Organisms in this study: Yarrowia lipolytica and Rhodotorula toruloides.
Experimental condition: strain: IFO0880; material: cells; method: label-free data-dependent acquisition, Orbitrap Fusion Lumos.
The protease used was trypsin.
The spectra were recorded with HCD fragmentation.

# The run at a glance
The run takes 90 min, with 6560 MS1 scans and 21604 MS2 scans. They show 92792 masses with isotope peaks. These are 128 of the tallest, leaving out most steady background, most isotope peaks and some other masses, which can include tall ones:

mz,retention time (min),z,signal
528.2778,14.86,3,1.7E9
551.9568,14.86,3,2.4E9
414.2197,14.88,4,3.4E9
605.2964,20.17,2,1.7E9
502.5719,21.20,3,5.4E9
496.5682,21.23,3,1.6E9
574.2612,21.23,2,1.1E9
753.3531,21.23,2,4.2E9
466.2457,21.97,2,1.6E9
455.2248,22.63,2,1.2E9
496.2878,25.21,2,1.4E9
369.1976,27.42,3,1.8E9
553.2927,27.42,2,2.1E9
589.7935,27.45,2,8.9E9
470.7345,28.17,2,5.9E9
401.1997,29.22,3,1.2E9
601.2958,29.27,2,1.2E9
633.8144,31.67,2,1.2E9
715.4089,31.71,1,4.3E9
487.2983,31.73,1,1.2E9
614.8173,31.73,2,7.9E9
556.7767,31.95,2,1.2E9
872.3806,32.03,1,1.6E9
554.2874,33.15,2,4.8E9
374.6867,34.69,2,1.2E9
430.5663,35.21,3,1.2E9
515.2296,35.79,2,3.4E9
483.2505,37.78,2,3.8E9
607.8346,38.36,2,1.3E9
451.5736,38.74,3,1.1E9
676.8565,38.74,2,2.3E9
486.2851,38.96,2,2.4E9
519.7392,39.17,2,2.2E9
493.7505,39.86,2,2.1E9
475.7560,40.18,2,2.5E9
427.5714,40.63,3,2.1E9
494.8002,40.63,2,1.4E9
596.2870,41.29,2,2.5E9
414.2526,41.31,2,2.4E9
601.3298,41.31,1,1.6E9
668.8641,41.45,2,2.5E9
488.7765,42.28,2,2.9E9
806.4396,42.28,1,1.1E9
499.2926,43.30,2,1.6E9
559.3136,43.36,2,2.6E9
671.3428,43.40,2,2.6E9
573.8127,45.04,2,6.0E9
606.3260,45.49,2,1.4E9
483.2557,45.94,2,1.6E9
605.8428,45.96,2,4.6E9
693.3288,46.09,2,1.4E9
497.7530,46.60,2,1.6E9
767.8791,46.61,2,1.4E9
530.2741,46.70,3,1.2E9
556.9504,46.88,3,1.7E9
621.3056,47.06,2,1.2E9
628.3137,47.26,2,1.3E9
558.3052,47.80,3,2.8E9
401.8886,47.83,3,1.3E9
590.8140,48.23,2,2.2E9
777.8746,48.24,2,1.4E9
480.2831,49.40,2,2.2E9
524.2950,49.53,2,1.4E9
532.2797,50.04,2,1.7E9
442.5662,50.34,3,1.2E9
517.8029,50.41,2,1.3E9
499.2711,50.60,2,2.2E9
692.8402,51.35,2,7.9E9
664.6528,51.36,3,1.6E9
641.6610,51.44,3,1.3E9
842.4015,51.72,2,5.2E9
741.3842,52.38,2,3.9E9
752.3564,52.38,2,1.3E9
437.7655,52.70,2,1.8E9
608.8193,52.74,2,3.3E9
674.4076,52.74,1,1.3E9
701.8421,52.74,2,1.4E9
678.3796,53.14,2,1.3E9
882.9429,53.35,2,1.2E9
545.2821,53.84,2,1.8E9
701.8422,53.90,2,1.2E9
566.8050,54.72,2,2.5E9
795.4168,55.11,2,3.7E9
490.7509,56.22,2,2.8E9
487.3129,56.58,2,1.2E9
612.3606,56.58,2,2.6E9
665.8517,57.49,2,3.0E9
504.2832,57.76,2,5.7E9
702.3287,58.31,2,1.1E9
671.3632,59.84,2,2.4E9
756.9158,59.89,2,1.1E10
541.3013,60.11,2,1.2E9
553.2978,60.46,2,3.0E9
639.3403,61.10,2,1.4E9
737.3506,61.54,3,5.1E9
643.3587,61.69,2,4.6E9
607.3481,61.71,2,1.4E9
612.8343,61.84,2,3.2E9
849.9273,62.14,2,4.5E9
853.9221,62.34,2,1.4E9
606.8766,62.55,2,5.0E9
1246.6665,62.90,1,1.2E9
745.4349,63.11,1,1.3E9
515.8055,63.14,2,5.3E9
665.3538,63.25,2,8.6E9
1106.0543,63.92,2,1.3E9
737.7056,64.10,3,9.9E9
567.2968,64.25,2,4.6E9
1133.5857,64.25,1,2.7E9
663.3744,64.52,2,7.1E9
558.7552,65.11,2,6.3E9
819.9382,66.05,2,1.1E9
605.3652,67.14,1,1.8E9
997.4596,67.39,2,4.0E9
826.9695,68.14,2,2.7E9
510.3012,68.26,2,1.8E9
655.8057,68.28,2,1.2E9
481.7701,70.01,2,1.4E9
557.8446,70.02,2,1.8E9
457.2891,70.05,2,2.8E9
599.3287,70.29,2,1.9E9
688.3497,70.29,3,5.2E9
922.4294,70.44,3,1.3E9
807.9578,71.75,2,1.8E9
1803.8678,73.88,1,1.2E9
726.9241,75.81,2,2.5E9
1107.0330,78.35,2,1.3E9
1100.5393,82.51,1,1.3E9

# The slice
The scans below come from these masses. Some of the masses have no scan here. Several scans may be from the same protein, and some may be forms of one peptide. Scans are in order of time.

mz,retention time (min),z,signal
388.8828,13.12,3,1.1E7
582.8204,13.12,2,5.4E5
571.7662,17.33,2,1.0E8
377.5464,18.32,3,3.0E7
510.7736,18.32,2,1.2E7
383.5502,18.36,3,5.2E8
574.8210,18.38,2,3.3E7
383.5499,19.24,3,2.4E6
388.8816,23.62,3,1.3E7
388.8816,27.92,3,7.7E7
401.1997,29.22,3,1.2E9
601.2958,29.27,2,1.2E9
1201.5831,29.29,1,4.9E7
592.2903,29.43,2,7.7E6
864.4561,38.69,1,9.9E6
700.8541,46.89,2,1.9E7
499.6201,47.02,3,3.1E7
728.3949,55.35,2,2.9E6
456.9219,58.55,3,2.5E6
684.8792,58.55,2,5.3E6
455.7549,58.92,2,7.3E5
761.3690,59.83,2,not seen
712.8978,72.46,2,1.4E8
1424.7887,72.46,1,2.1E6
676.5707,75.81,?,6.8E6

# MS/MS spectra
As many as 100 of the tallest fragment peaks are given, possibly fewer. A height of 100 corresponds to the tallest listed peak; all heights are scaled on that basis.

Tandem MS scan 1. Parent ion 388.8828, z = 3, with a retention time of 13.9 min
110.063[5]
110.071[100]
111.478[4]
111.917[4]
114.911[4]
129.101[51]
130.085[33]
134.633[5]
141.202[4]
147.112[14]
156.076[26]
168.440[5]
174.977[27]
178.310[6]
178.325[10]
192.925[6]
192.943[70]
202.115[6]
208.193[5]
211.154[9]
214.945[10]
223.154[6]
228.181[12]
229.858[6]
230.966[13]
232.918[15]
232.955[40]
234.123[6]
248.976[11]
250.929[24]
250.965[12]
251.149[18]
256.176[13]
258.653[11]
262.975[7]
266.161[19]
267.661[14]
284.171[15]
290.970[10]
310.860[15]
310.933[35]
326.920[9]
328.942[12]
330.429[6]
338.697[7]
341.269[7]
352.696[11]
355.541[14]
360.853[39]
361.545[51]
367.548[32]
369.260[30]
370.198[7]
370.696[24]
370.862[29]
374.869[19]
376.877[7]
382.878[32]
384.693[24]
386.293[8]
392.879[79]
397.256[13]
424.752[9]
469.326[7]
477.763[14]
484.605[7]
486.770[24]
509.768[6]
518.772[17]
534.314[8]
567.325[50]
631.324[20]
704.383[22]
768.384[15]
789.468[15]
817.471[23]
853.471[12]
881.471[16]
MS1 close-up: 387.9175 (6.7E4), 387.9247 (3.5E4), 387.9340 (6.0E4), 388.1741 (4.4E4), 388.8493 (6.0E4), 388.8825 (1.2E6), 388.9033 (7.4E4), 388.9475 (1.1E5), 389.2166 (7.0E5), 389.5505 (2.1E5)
Peaks accounted for: 147.11 y1, 284.17 y2, 397.26 y3, 534.31 y4, 267.66 y4^2, 256.18 b2, 369.26 b3, 258.65 b4^2, 631.32 b5, 768.38 b6, 384.69 b6^2, 881.47 b7, 509.77 b8^2, 129.10 y1-18, 130.09 y1-17, 266.16 y2-18, 567.33 b5-64, 704.38 b6-64, 817.47 b7-64, 228.18 a2, 341.27 a3, 853.47 a7, 367.55 parent-64^3, 382.88 parent-18^3, 110.07 immonium H
Top candidate: RVLM(+15.99)DHIHK 0.98
Source protein: 60S ribosomal protein l19 (Rt10032_c01g0106, A0A511K6X1)

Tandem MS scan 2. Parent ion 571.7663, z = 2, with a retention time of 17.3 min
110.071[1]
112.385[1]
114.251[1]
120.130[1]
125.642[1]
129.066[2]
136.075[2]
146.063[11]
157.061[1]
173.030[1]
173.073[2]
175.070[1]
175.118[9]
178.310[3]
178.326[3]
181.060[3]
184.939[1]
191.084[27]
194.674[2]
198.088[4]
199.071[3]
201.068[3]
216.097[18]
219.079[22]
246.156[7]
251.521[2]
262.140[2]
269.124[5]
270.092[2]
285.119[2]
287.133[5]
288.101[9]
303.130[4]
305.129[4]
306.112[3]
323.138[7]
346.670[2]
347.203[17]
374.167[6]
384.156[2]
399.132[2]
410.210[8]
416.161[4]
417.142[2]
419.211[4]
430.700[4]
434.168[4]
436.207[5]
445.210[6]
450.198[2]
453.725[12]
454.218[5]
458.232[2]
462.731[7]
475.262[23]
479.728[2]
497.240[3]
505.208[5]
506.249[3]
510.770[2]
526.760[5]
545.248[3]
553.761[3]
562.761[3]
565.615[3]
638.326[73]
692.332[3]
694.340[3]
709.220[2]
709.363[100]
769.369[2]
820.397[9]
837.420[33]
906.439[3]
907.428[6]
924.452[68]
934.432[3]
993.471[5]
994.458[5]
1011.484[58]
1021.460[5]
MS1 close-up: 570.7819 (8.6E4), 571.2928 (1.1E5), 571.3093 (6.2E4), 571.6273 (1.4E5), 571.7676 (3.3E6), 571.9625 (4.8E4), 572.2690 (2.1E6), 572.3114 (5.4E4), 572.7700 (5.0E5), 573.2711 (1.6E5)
Peaks accounted for: 175.12 y1, 246.16 y2, 347.20 y3, 475.26 y4, 638.33 y5, 709.36 y6, 837.42 y7, 419.21 y7^2, 924.45 y8, 462.73 y8^2, 1011.48 y9, 506.25 y9^2, 219.08 b2, 306.11 b3, 434.17 b4, 505.21 b5, 458.23 y4-17, 692.33 y6-17, 346.67 y6-17^2, 820.40 y7-17, 410.21 y7-18^2, 906.44 y8-18, 907.43 y8-17, 453.73 y8-18^2, 454.22 y8-17^2, 993.47 y9-18, 994.46 y9-17, 497.24 y9-18^2, 201.07 b2-18, 288.10 b3-18, 416.16 b4-18, 417.14 b4-17, 191.08 a2, 562.76 parent-18^2, 157.06 int SS-18, 175.07 int SS, 198.09 int SQ-18, 216.10 int SQ, 269.12 int SQA-18, 285.12 int SSQ-18, 287.13 int SQA, 303.13 int SSQ, 374.17 int SSQA, 450.20 int SQAY, 136.08 immonium Y
Top candidate: MSSQAYQTAR 0.99
Source protein: RHTO0S06e00254g1_1 (RHTO0S_06e00254g, A0A061B2N3)

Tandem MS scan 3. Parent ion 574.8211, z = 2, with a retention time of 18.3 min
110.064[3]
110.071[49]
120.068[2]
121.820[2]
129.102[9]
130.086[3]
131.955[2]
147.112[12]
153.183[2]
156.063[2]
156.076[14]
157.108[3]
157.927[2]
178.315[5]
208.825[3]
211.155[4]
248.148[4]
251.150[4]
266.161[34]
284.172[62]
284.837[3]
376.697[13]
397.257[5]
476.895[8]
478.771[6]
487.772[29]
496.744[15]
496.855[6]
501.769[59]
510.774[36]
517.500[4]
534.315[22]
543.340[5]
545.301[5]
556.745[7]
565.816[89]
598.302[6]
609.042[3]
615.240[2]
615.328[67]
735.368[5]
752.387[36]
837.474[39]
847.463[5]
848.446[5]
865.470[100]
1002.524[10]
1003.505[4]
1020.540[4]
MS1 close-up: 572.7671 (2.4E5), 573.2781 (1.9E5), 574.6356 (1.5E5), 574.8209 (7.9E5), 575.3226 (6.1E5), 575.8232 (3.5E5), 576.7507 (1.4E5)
Against scan 1, the neutral mass is about 16.00 Da lighter. Recurring here: scan 1's y1, y2, y3 and y4. Shifted by that mass, divided by the ion's charge: that scan's b5 to 615.33, b6 to 752.39, b6^2 to 376.70, b7 to 865.47, b8^2 to 501.77.
Peaks accounted for: 147.11 y1, 284.17 y2, 397.26 y3, 534.32 y4, 615.33 b5, 752.39 b6, 376.70 b6^2, 865.47 b7, 1002.52 b8, 501.77 b8^2, 129.10 y1-18, 130.09 y1-17, 266.16 y2-18, 598.30 b5-17, 847.46 b7-18, 848.45 b7-17, 837.47 a7, 565.82 parent-18^2, 251.15 int HI, 110.07 immonium H
Top candidate: RVLMDHIHK 0.99
Source protein: 60S ribosomal protein l19 (Rt10032_c01g0106, A0A511K6X1)

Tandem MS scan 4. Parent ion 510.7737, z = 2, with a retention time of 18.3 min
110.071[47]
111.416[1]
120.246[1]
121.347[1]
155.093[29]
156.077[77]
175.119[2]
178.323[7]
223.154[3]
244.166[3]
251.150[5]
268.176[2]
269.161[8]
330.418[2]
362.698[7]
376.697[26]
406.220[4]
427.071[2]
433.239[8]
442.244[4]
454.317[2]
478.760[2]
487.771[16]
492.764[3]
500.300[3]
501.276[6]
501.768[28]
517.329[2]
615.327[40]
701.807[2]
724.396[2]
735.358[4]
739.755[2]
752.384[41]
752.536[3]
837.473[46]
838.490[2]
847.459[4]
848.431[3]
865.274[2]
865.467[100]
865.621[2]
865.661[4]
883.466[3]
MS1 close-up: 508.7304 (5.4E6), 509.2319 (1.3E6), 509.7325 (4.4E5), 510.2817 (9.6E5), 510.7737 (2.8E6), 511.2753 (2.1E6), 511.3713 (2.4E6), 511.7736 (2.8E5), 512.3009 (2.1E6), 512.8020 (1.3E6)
Compared with scan 3, the neutral mass is about 128.09 Da lighter. Recurring here: that scan's b5, b6, b6^2 and b7. Moved by the same mass: that scan's y2 to 156.08 (y1 here), y3 to 269.16 (y2 here), y4 to 406.22 (y3 here).
Peaks accounted for: 156.08 y1, 269.16 y2, 406.22 y3, 500.30 b4, 615.33 b5, 752.38 b6, 376.70 b6^2, 865.47 b7, 433.24 b7^2, 251.15 y2-18, 735.36 b6-17, 847.46 b7-18, 724.40 a6, 837.47 a7, 501.77 parent-18^2, 110.07 immonium H
Top candidate: RVLMDHIH 0.95
Source protein: 60S ribosomal protein l19 (Rt10032_c01g0106, A0A511K6X1)

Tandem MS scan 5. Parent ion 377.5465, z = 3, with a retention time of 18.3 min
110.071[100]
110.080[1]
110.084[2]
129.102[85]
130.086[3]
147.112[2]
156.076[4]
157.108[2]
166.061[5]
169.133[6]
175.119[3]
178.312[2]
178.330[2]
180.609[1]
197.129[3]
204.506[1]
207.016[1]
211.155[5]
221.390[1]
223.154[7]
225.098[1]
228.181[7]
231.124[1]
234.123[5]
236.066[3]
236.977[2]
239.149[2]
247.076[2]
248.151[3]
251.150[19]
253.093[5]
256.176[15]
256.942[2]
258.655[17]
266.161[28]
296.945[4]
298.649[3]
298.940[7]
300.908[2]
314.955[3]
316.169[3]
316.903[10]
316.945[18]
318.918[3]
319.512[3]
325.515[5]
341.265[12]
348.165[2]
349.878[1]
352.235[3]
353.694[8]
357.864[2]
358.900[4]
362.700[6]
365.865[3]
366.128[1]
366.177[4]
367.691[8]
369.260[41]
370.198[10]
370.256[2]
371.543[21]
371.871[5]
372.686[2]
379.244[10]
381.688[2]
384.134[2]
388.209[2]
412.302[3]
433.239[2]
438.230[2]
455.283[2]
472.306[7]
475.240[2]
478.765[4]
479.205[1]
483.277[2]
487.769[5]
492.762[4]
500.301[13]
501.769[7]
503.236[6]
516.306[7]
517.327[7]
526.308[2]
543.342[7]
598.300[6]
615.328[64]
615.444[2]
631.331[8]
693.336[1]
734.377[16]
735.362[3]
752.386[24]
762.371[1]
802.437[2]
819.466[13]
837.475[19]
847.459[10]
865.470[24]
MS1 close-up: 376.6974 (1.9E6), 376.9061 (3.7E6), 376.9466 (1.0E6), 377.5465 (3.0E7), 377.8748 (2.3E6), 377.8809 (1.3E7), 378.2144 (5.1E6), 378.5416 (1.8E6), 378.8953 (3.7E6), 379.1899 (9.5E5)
Peaks accounted for: no assignments
Top candidate: none found

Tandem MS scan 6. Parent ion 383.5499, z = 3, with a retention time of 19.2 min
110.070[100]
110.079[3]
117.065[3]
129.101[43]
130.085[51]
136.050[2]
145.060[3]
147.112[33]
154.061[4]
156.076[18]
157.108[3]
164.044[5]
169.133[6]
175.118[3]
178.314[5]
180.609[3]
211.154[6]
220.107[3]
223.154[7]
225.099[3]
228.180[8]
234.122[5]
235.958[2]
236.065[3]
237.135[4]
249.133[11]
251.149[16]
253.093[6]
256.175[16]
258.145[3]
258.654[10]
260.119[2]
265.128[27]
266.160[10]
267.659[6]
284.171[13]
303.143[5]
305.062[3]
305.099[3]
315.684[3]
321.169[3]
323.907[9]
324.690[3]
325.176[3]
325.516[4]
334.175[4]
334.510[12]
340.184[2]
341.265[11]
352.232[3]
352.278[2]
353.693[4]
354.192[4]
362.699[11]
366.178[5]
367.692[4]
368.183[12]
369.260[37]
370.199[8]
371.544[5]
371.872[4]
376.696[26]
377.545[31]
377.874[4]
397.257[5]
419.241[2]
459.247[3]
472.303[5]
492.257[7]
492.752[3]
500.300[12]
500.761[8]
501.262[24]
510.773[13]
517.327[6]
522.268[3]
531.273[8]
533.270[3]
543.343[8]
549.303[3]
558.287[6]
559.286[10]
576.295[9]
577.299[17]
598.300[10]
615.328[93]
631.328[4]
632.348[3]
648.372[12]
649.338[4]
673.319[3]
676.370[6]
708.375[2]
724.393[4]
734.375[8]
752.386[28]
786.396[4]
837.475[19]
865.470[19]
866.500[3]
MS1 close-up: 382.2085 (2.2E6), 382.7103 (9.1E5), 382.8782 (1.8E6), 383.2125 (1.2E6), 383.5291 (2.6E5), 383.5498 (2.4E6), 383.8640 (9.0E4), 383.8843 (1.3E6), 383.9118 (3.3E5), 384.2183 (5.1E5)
Same neutral mass as scan 3, at another charge. The peaks in common include scan 3's b5, b6, b6^2, b7, y1, y2 and y3.
Peaks accounted for: 147.11 y1, 284.17 y2, 397.26 y3, 267.66 y4^2, 649.34 y5, 325.18 y5^2, 256.18 b2, 369.26 b3, 500.30 b4, 615.33 b5, 752.39 b6, 376.70 b6^2, 865.47 b7, 129.10 y1-18, 130.09 y1-17, 266.16 y2-18, 631.33 y5-18, 352.23 b3-17, 598.30 b5-17, 734.38 b6-18, 367.69 b6-18^2, 368.18 b6-17^2, 228.18 a2, 341.27 a3, 472.30 a4, 724.39 a6, 837.48 a7, 377.55 parent-18^3, 377.87 parent-17^3, 223.15 int HI-28, 225.10 int DH-28, 251.15 int HI, 253.09 int DH, 366.18 int DHI, 110.07 immonium H
Top candidate: RVLMDHIHK 0.99
Source protein: 60S ribosomal protein l19 (Rt10032_c01g0106, A0A511K6X1)

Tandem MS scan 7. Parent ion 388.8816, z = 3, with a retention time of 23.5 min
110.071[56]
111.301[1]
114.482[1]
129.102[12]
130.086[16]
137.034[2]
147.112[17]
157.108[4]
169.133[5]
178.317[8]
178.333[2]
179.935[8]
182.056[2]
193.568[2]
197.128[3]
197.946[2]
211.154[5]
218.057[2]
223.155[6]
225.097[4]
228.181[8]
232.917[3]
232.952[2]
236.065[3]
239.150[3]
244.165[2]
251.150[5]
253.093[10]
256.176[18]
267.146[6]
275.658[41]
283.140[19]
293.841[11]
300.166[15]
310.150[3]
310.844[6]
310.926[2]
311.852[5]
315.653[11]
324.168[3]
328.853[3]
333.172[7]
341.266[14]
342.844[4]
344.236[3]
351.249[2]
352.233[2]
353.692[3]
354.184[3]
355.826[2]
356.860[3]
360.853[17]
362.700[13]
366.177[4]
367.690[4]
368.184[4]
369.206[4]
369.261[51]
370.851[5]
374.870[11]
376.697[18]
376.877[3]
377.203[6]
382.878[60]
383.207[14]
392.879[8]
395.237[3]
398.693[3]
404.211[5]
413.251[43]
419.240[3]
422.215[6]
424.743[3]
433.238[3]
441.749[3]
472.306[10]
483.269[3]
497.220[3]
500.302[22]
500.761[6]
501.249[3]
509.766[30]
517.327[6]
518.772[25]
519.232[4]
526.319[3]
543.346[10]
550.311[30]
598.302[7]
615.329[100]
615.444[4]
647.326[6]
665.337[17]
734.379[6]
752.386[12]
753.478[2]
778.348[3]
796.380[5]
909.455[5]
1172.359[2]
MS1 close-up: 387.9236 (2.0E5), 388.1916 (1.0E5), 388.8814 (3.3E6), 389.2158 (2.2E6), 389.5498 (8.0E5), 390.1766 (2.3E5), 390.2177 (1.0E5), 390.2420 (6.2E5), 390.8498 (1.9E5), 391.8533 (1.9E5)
Same precursor as scan 1, but 10 min later. A modification may sit on another residue here, which would move the fragments between the two sites. Shared peaks include that scan's b2, b3, b8^2 and y1.
Peaks accounted for: 147.11 y1, 300.17 y2, 413.25 y3, 550.31 y4, 275.66 y4^2, 665.34 y5, 333.17 y5^2, 796.38 y6, 398.69 y6^2, 909.46 y7, 256.18 b2, 369.26 b3, 500.30 b4, 615.33 b5, 752.39 b6, 376.70 b6^2, 433.24 b7^2, 509.77 b8^2, 129.10 y1-18, 130.09 y1-17, 283.14 y2-17, 395.24 y3-18, 267.15 y4-17^2, 647.33 y5-18, 324.17 y5-18^2, 239.15 b2-17, 351.25 b3-18, 352.23 b3-17, 483.27 b4-17, 598.30 b5-17, 734.38 b6-18, 367.69 b6-18^2, 368.18 b6-17^2, 500.76 b8-18^2, 501.25 b8-17^2, 228.18 a2, 341.27 a3, 472.31 a4, 382.88 parent-18^3, 383.21 parent-17^3, 223.16 int HI-28, 225.10 int DH-28, 251.15 int HI, 253.09 int DH, 366.18 int DHI, 497.22 int LMDH, 519.23 int DHIH(+15.99), 110.07 immonium H
Top candidate: RVLMDHIH(+15.99)K 0.90
Source protein: 60S ribosomal protein l19 (Rt10032_c01g0106, A0A511K6X1)

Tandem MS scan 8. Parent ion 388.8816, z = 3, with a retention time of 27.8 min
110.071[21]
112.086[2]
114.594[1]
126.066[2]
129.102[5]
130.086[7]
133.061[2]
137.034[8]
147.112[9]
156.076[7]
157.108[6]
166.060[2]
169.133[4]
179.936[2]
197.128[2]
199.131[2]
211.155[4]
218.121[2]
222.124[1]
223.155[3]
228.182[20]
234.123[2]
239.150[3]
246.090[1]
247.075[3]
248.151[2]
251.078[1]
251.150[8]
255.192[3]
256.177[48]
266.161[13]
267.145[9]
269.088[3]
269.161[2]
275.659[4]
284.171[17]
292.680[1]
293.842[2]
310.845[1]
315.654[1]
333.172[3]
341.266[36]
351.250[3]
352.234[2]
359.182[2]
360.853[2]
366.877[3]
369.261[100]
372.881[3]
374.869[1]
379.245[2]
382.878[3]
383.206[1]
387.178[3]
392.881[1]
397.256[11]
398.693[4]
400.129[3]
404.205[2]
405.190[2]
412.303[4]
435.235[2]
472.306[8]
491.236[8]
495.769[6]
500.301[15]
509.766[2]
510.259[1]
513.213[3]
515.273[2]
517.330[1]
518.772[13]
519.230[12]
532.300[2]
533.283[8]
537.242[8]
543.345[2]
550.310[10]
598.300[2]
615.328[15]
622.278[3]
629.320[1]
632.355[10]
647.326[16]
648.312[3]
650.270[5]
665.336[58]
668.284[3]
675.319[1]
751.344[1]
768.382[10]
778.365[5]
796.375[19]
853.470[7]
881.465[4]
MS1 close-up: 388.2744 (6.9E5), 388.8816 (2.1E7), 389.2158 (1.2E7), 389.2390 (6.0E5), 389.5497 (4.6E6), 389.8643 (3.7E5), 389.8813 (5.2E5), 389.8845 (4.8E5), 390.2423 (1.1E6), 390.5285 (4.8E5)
The same precursor as scan 7, but 4 min later. A modification may sit on another residue here, which would move the fragments between the two sites. The peaks in common include that scan's b8^2, y1, y4, y4^2, y5, y5^2, y6 and y6^2.
Peaks accounted for: 147.11 y1, 284.17 y2, 397.26 y3, 199.13 y3^2, 550.31 y4, 275.66 y4^2, 665.34 y5, 333.17 y5^2, 796.38 y6, 398.69 y6^2, 256.18 b2, 369.26 b3, 500.30 b4, 615.33 b5, 768.38 b6, 881.47 b7, 509.77 b8^2, 129.10 y1-18, 130.09 y1-17, 266.16 y2-18, 267.15 y2-17, 379.25 y3-18, 532.30 y4-18, 533.28 y4-17, 647.33 y5-18, 648.31 y5-17, 778.37 y6-18, 239.15 b2-17, 351.25 b3-18, 352.23 b3-17, 598.30 b5-17, 228.18 a2, 341.27 a3, 472.31 a4, 853.47 a7, 382.88 parent-18^3, 383.21 parent-17^3, 223.16 int IH-28, 247.08 int MD, 251.15 int IH, 269.09 int DH(+15.99), 400.13 int MDH(+15.99), 404.21 int H(+15.99)IH, 513.21 int LMDH(+15.99), 519.23 int DH(+15.99)IH, 110.07 immonium H, 112.09 immonium R-17
Top candidate: RVLMDH(+15.99)IHK 0.99
Source protein: 60S ribosomal protein l19 (Rt10032_c01g0106, A0A511K6X1)

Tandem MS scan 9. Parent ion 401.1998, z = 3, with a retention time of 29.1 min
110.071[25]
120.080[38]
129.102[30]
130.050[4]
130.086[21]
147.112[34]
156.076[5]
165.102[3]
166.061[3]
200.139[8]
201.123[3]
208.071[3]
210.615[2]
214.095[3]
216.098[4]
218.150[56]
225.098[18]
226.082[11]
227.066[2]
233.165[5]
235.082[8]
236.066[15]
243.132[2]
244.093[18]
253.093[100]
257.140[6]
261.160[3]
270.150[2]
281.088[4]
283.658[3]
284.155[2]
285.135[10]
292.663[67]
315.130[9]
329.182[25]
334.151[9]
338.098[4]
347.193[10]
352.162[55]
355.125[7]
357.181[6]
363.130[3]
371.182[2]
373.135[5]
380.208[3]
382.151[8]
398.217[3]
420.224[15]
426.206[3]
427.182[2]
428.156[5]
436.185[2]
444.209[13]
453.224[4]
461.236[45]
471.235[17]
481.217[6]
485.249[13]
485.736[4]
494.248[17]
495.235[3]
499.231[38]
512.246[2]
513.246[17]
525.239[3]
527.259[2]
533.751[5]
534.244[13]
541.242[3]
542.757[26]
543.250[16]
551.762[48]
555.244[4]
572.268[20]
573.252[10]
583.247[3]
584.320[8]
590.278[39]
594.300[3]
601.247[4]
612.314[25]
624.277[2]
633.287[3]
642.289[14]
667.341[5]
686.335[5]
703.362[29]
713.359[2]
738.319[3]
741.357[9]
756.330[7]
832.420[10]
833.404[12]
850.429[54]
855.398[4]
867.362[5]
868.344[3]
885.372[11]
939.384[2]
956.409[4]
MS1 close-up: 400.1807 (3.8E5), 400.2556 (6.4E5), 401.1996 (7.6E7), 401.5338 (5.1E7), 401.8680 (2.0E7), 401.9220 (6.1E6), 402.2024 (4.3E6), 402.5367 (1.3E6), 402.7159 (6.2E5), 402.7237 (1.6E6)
Peaks accounted for: 147.11 y1, 218.15 y2, 347.19 y3, 461.24 y4, 590.28 y5, 703.36 y6, 850.43 y7, 494.25 y8^2, 551.76 y9^2, 352.16 b3, 499.23 b4, 612.31 b5, 741.36 b6, 371.18 b6^2, 855.40 b7, 129.10 y1-18, 130.09 y1-17, 200.14 y2-18, 201.12 y2-17, 329.18 y3-18, 444.21 y4-17, 572.27 y5-18, 573.25 y5-17, 686.34 y6-17, 832.42 y7-18, 833.40 y7-17, 485.74 y8-17^2, 542.76 y9-18^2, 543.25 y9-17^2, 334.15 b3-18, 481.22 b4-18, 594.30 b5-18, 471.24 a4, 584.32 a5, 713.36 a6, 216.10 int EN-28, 225.10 int DH-28, 226.08 int EN-18, 233.17 int FL-28, 243.13 int LE, 244.09 int EN, 253.09 int DH, 257.14 int HF-28, 261.16 int FL, 285.14 int HF, 315.13 int NEA, 355.13 int ENE-18, 373.14 int ENE, 398.22 int HFL, 513.25 int DHFL, 527.26 int HFLE, 110.07 immonium H, 120.08 immonium F
Top candidate: VDHFLENEAK 0.99
Source protein: 6-phosphogluconate dehydrogenase, decarboxylating (AAT19DRAFT_15167, A0A2T0A6H7)

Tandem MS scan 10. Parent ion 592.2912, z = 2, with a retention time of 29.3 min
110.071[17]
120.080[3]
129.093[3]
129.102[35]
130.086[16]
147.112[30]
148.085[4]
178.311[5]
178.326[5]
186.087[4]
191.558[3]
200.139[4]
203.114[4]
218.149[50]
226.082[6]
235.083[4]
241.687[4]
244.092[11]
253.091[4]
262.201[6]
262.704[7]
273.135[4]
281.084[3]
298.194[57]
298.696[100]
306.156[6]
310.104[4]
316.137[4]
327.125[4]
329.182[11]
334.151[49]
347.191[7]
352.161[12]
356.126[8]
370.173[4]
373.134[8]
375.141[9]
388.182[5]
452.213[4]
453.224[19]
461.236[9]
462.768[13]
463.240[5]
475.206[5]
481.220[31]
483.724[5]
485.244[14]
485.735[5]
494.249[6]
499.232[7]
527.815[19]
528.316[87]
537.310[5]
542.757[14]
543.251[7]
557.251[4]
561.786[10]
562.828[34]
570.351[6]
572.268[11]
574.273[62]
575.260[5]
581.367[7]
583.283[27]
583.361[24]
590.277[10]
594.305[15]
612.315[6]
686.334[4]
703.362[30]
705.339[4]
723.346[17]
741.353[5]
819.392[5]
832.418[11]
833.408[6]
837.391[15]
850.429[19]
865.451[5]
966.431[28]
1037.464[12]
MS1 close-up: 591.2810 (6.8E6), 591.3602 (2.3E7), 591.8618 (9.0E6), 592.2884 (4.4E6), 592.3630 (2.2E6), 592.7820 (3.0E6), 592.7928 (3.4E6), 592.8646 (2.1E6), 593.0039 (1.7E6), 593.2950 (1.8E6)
Against scan 9, this peptide measures about 18.01 Da lighter. The peaks in common include that scan's y1, y2, y3, y4, y5, y6, y7 and y8^2. Moved by the same mass: that scan's b3 to 334.15, b4 to 481.22, b5 to 594.31, b6 to 723.35, b7 to 837.39.
Peaks accounted for: 147.11 y1, 218.15 y2, 347.19 y3, 461.24 y4, 590.28 y5, 703.36 y6, 850.43 y7, 494.25 y8^2, 542.76 y9^2, 334.15 b3, 481.22 b4, 594.31 b5, 723.35 b6, 837.39 b7, 966.43 b8, 483.72 b8^2, 1037.46 b9, 129.10 y1-18, 130.09 y1-17, 200.14 y2-18, 329.18 y3-18, 572.27 y5-18, 686.33 y6-17, 832.42 y7-18, 833.41 y7-17, 485.24 y8-18^2, 485.74 y8-17^2, 316.14 b3-18, 705.34 b6-18, 475.21 b8-17^2, 306.16 a3, 453.22 a4, 583.28 parent-18^2, 226.08 int EN-18, 235.08 int D(-18.01)H, 244.09 int EN, 373.13 int ENE, 110.07 immonium H, 120.08 immonium F
Top candidate: VD(-18.01)HFLENEAK 0.85
Source protein: 6-phosphogluconate dehydrogenase, decarboxylating (AAT19DRAFT_15167, A0A2T0A6H7)

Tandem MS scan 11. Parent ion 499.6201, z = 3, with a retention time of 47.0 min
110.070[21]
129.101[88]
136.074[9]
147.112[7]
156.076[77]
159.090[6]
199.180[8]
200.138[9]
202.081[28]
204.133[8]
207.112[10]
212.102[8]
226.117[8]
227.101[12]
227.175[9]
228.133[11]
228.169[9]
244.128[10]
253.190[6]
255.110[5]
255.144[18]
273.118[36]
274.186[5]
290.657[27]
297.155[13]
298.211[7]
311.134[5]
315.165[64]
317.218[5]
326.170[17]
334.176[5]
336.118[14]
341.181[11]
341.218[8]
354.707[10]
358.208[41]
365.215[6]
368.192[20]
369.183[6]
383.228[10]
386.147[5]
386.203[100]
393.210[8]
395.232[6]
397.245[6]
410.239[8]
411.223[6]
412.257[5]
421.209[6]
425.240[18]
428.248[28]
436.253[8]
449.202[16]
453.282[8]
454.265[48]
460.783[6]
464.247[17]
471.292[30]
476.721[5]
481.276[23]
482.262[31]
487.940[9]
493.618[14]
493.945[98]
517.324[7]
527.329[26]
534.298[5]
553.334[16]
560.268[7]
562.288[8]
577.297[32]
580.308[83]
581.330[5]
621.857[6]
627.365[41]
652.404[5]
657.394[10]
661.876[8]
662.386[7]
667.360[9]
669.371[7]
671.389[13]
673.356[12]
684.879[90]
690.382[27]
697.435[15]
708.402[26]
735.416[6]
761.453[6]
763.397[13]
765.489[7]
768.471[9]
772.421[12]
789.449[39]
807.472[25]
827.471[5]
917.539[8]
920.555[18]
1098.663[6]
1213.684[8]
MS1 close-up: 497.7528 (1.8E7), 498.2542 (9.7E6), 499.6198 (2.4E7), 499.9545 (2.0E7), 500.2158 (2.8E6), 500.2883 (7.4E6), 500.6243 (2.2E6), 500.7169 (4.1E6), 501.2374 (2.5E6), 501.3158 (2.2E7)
Peaks accounted for: 156.08 y1, 255.14 y2, 580.31 y5, 290.66 y5^2, 708.40 y6, 354.71 y6^2, 807.47 y7, 920.56 y8, 460.78 y8^2, 517.32 y9^2, 627.37 y11^2, 684.88 y12^2, 244.13 b2, 577.30 b5, 690.38 b6, 789.45 b7, 395.23 b7^2, 917.54 b8, 621.86 b11^2, 671.39 b12^2, 226.12 b2-18, 227.10 b2-17, 560.27 b5-17, 673.36 b6-17, 772.42 b7-17, 662.39 b12-18^2, 761.45 a7, 493.62 parent-18^3, 493.95 parent-17^3, 199.18 int II-28, 227.18 int II, 228.17 int VK, 326.17 int PEV, 334.18 int GYI, 336.12 int DGY, 425.24 int PEVV, 449.20 int DGYI, 454.27 int VKPE, 110.07 immonium H, 136.07 immonium Y
Top candidate: KDGYIIVKPEVVH 0.99
Source protein: 60S ribosomal protein l19 (Rt10032_c01g0106, A0A511K6X1)

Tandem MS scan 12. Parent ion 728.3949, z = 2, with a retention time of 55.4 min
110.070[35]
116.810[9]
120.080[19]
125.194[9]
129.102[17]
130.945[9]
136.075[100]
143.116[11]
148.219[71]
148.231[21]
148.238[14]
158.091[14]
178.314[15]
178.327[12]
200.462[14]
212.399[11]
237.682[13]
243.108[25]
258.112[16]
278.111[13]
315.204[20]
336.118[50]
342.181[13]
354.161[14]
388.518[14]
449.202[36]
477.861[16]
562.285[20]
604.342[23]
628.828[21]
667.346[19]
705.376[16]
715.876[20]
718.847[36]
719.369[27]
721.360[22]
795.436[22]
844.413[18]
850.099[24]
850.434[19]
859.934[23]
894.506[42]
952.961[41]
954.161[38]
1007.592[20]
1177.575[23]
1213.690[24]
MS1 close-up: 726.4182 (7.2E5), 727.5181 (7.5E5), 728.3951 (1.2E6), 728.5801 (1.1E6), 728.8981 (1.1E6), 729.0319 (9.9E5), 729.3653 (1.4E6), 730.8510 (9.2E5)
Peaks accounted for: 243.11 y2, 342.18 y3, 667.35 y6, 795.44 y7, 894.51 y8, 1007.59 y9, 336.12 b3, 449.20 b4, 562.29 b5, 1213.69 b11, 110.07 immonium H, 136.08 immonium Y
Top candidate: DGYIIVKPEVVHS 0.99
Source protein: 60S ribosomal protein l19 (Rt10032_c01g0106, A0A511K6X1)

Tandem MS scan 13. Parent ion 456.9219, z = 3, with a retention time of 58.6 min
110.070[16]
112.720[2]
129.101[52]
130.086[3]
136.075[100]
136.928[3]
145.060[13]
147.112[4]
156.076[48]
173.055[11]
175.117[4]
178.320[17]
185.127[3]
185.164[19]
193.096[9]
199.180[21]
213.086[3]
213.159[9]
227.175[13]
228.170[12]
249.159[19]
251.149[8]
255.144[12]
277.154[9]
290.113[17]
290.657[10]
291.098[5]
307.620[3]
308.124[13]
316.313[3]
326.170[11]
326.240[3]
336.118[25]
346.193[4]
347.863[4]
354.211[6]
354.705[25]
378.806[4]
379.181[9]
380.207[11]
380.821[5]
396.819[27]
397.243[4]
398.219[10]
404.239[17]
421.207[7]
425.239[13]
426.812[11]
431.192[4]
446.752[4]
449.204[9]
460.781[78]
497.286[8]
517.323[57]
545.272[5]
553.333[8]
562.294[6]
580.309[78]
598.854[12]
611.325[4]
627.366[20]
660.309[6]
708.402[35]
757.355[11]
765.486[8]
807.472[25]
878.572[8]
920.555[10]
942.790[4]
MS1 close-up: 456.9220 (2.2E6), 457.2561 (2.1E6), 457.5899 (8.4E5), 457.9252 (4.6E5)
Relative to scan 12, this peptide measures about 87.03 Da lighter. Shared peaks include that scan's b3 and b4. Shifted by that mass: scan 12's y2 to 156.08 (y1 here), y3 to 255.14 (y2 here), y6 to 580.31 (y5 here), y7 to 708.40 (y6 here), y8 to 807.47 (y7 here).
Peaks accounted for: 156.08 y1, 255.14 y2, 354.21 y3, 580.31 y5, 290.66 y5^2, 708.40 y6, 354.71 y6^2, 807.47 y7, 404.24 y7^2, 920.56 y8, 460.78 y8^2, 517.32 y9^2, 598.85 y10^2, 627.37 y11^2, 173.06 b2, 336.12 b3, 449.20 b4, 346.19 y6-17^2, 431.19 b4-18, 145.06 a2, 308.12 a3, 421.21 a4, 185.16 int IV-28, 199.18 int II-28, 213.16 int IV, 227.18 int II, 228.17 int VK, 249.16 int YI-28, 277.15 int YI, 326.17 int PEV, 425.24 int PEVV, 110.07 immonium H, 136.08 immonium Y
Top candidate: DGYIIVKPEVVH 0.99
Source protein: 60S ribosomal protein l19 (Rt10032_c01g0106, A0A511K6X1)

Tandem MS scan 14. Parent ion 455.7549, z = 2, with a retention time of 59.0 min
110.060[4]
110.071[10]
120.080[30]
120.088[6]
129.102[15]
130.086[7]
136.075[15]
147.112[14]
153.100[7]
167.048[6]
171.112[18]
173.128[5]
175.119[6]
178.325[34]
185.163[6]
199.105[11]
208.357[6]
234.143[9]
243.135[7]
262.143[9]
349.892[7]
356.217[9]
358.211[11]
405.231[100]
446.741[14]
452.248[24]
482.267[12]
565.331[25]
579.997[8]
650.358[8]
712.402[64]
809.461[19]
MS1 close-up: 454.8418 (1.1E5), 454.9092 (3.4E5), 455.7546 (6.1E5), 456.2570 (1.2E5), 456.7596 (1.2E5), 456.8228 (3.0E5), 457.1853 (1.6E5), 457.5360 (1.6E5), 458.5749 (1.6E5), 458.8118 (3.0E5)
Peaks accounted for: 147.11 y1, 234.14 y2, 452.25 y4, 565.33 y5, 712.40 y6, 809.46 y7, 405.23 y7^2, 199.11 b2, 129.10 y1-18, 130.09 y1-17, 171.11 a2, 446.74 parent-18^2, 358.21 int PFL, 120.08 immonium F
Top candidate: TPFLFASK 0.95
Source protein: Efficient mitochondria targeting-associated protein 19 (RHTO0S_16e01816g, A0A061BDW0)

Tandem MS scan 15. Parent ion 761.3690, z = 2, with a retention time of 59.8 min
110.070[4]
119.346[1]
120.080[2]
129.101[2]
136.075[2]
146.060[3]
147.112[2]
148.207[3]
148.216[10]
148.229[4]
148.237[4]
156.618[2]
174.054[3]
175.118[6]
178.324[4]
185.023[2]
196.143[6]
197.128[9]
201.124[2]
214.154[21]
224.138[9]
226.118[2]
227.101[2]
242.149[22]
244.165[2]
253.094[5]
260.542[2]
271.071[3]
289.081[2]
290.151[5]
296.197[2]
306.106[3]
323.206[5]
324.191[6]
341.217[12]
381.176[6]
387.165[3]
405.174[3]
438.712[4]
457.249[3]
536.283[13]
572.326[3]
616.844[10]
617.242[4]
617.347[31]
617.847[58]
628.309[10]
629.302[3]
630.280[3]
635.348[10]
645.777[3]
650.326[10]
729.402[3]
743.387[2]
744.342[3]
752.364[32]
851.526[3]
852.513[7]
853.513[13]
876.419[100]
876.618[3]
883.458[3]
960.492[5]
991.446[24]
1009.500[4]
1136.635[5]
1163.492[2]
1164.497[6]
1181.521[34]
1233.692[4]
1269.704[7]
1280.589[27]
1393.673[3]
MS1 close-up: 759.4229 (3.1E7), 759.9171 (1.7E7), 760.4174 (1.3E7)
Peaks accounted for: 175.12 y1, 536.28 y4, 650.33 y5, 876.42 y7, 438.71 y7^2, 991.45 y8, 1181.52 y9, 1280.59 y10, 1393.67 y11, 242.15 b2, 341.22 b3, 1164.50 y9-17, 224.14 b2-18, 323.21 b3-18, 324.19 b3-17, 628.31 b5-18, 214.15 a2, 752.36 parent-18^2, 227.10 int PE, 290.15 int VW(+3.99), 306.11 int W(+3.99)D, 405.17 int VW(+3.99)D, 136.08 immonium Y
Top candidate: QLVW(+3.99)DPENPYTR 0.90
Source protein: 60s ribosomal protein l7 (AAT19DRAFT_13756, A0A2T0ACG3)

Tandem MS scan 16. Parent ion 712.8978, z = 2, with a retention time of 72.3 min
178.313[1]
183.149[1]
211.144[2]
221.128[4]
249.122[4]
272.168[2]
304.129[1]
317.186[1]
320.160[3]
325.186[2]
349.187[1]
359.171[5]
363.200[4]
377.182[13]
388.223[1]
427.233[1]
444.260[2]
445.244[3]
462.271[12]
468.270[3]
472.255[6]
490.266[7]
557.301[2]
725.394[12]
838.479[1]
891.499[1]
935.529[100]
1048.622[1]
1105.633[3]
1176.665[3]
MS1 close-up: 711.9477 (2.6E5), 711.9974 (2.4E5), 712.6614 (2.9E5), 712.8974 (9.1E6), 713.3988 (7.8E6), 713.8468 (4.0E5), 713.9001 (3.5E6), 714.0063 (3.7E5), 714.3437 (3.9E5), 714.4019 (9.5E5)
Peaks accounted for: 272.17 y2, 557.30 y5, 725.39 y7, 363.20 y7^2, 838.48 y8, 935.53 y9, 468.27 y9^2, 1048.62 y10, 1105.63 y11, 1176.67 y12, 249.12 b2, 320.16 b3, 377.18 b4, 490.27 b5, 359.17 b4-18, 472.26 b5-18, 221.13 a2, 349.19 a4, 462.27 a5, 183.15 int IP-28, 211.14 int IP
Top candidate: TFAGIPLPAPSTPR 0.99
Source protein: 60s ribosomal protein l7 (AAT19DRAFT_13756, A0A2T0ACG3)

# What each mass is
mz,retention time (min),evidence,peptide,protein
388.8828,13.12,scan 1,RVLM(+15.99)DHIHK,60S ribosomal protein l19 (A0A511K6X1)
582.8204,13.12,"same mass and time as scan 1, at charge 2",RVLM(+15.99)DHIHK,60S ribosomal protein l19 (A0A511K6X1)
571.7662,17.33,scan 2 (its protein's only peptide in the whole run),MSSQAYQTAR,RHTO0S06e00254g1_1 (A0A061B2N3) (rests on one peptide)
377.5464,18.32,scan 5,unknown,-
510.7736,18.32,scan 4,RVLMDHIH,60S ribosomal protein l19 (A0A511K6X1)
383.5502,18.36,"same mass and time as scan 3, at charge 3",RVLMDHIHK,60S ribosomal protein l19 (A0A511K6X1)
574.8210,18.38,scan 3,RVLMDHIHK,60S ribosomal protein l19 (A0A511K6X1)
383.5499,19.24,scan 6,RVLMDHIHK,60S ribosomal protein l19 (A0A511K6X1)
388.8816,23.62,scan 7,RVLMDHIH(+15.99)K,60S ribosomal protein l19 (A0A511K6X1)
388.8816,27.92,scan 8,RVLMDH(+15.99)IHK,60S ribosomal protein l19 (A0A511K6X1)
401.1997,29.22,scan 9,VDHFLENEAK,"6-phosphogluconate dehydrogenase, decarboxylating (A0A2T0A6H7)"
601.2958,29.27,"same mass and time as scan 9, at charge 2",VDHFLENEAK,"6-phosphogluconate dehydrogenase, decarboxylating (A0A2T0A6H7)"
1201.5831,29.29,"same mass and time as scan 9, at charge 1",VDHFLENEAK,"6-phosphogluconate dehydrogenase, decarboxylating (A0A2T0A6H7)"
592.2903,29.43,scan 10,VD(-18.01)HFLENEAK,"6-phosphogluconate dehydrogenase, decarboxylating (A0A2T0A6H7)"
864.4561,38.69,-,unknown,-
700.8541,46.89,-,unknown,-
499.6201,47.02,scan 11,KDGYIIVKPEVVH,60S ribosomal protein l19 (A0A511K6X1)
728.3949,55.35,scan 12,DGYIIVKPEVVHS,60S ribosomal protein l19 (A0A511K6X1)
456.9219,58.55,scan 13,DGYIIVKPEVVH,60S ribosomal protein l19 (A0A511K6X1)
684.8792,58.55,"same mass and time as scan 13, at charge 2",DGYIIVKPEVVH,60S ribosomal protein l19 (A0A511K6X1)
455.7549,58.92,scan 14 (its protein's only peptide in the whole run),TPFLFASK,Efficient mitochondria targeting-associated protein 19 (A0A061BDW0) (rests on one peptide)
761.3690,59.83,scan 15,QLVW(+3.99)DPENPYTR,60s ribosomal protein l7 (A0A2T0ACG3)
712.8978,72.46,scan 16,TFAGIPLPAPSTPR,60s ribosomal protein l7 (A0A2T0ACG3)
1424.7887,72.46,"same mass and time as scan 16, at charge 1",TFAGIPLPAPSTPR,60s ribosomal protein l7 (A0A2T0ACG3)
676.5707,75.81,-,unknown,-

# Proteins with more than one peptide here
- Scans 1, 3, 4, 6, 7, 8, 11, 12 and 13: 5 peptides of 60S ribosomal protein l19 (Rt10032_c01g0106, A0A511K6X1). These scans cover residues 46-59 and 143-151 of its 202 residues.
- Scans 15 and 16: 2 peptides of 60s ribosomal protein l7 (AAT19DRAFT_13756, A0A2T0ACG3). These scans cover residues 110-121 and 248-261 of its 330 residues.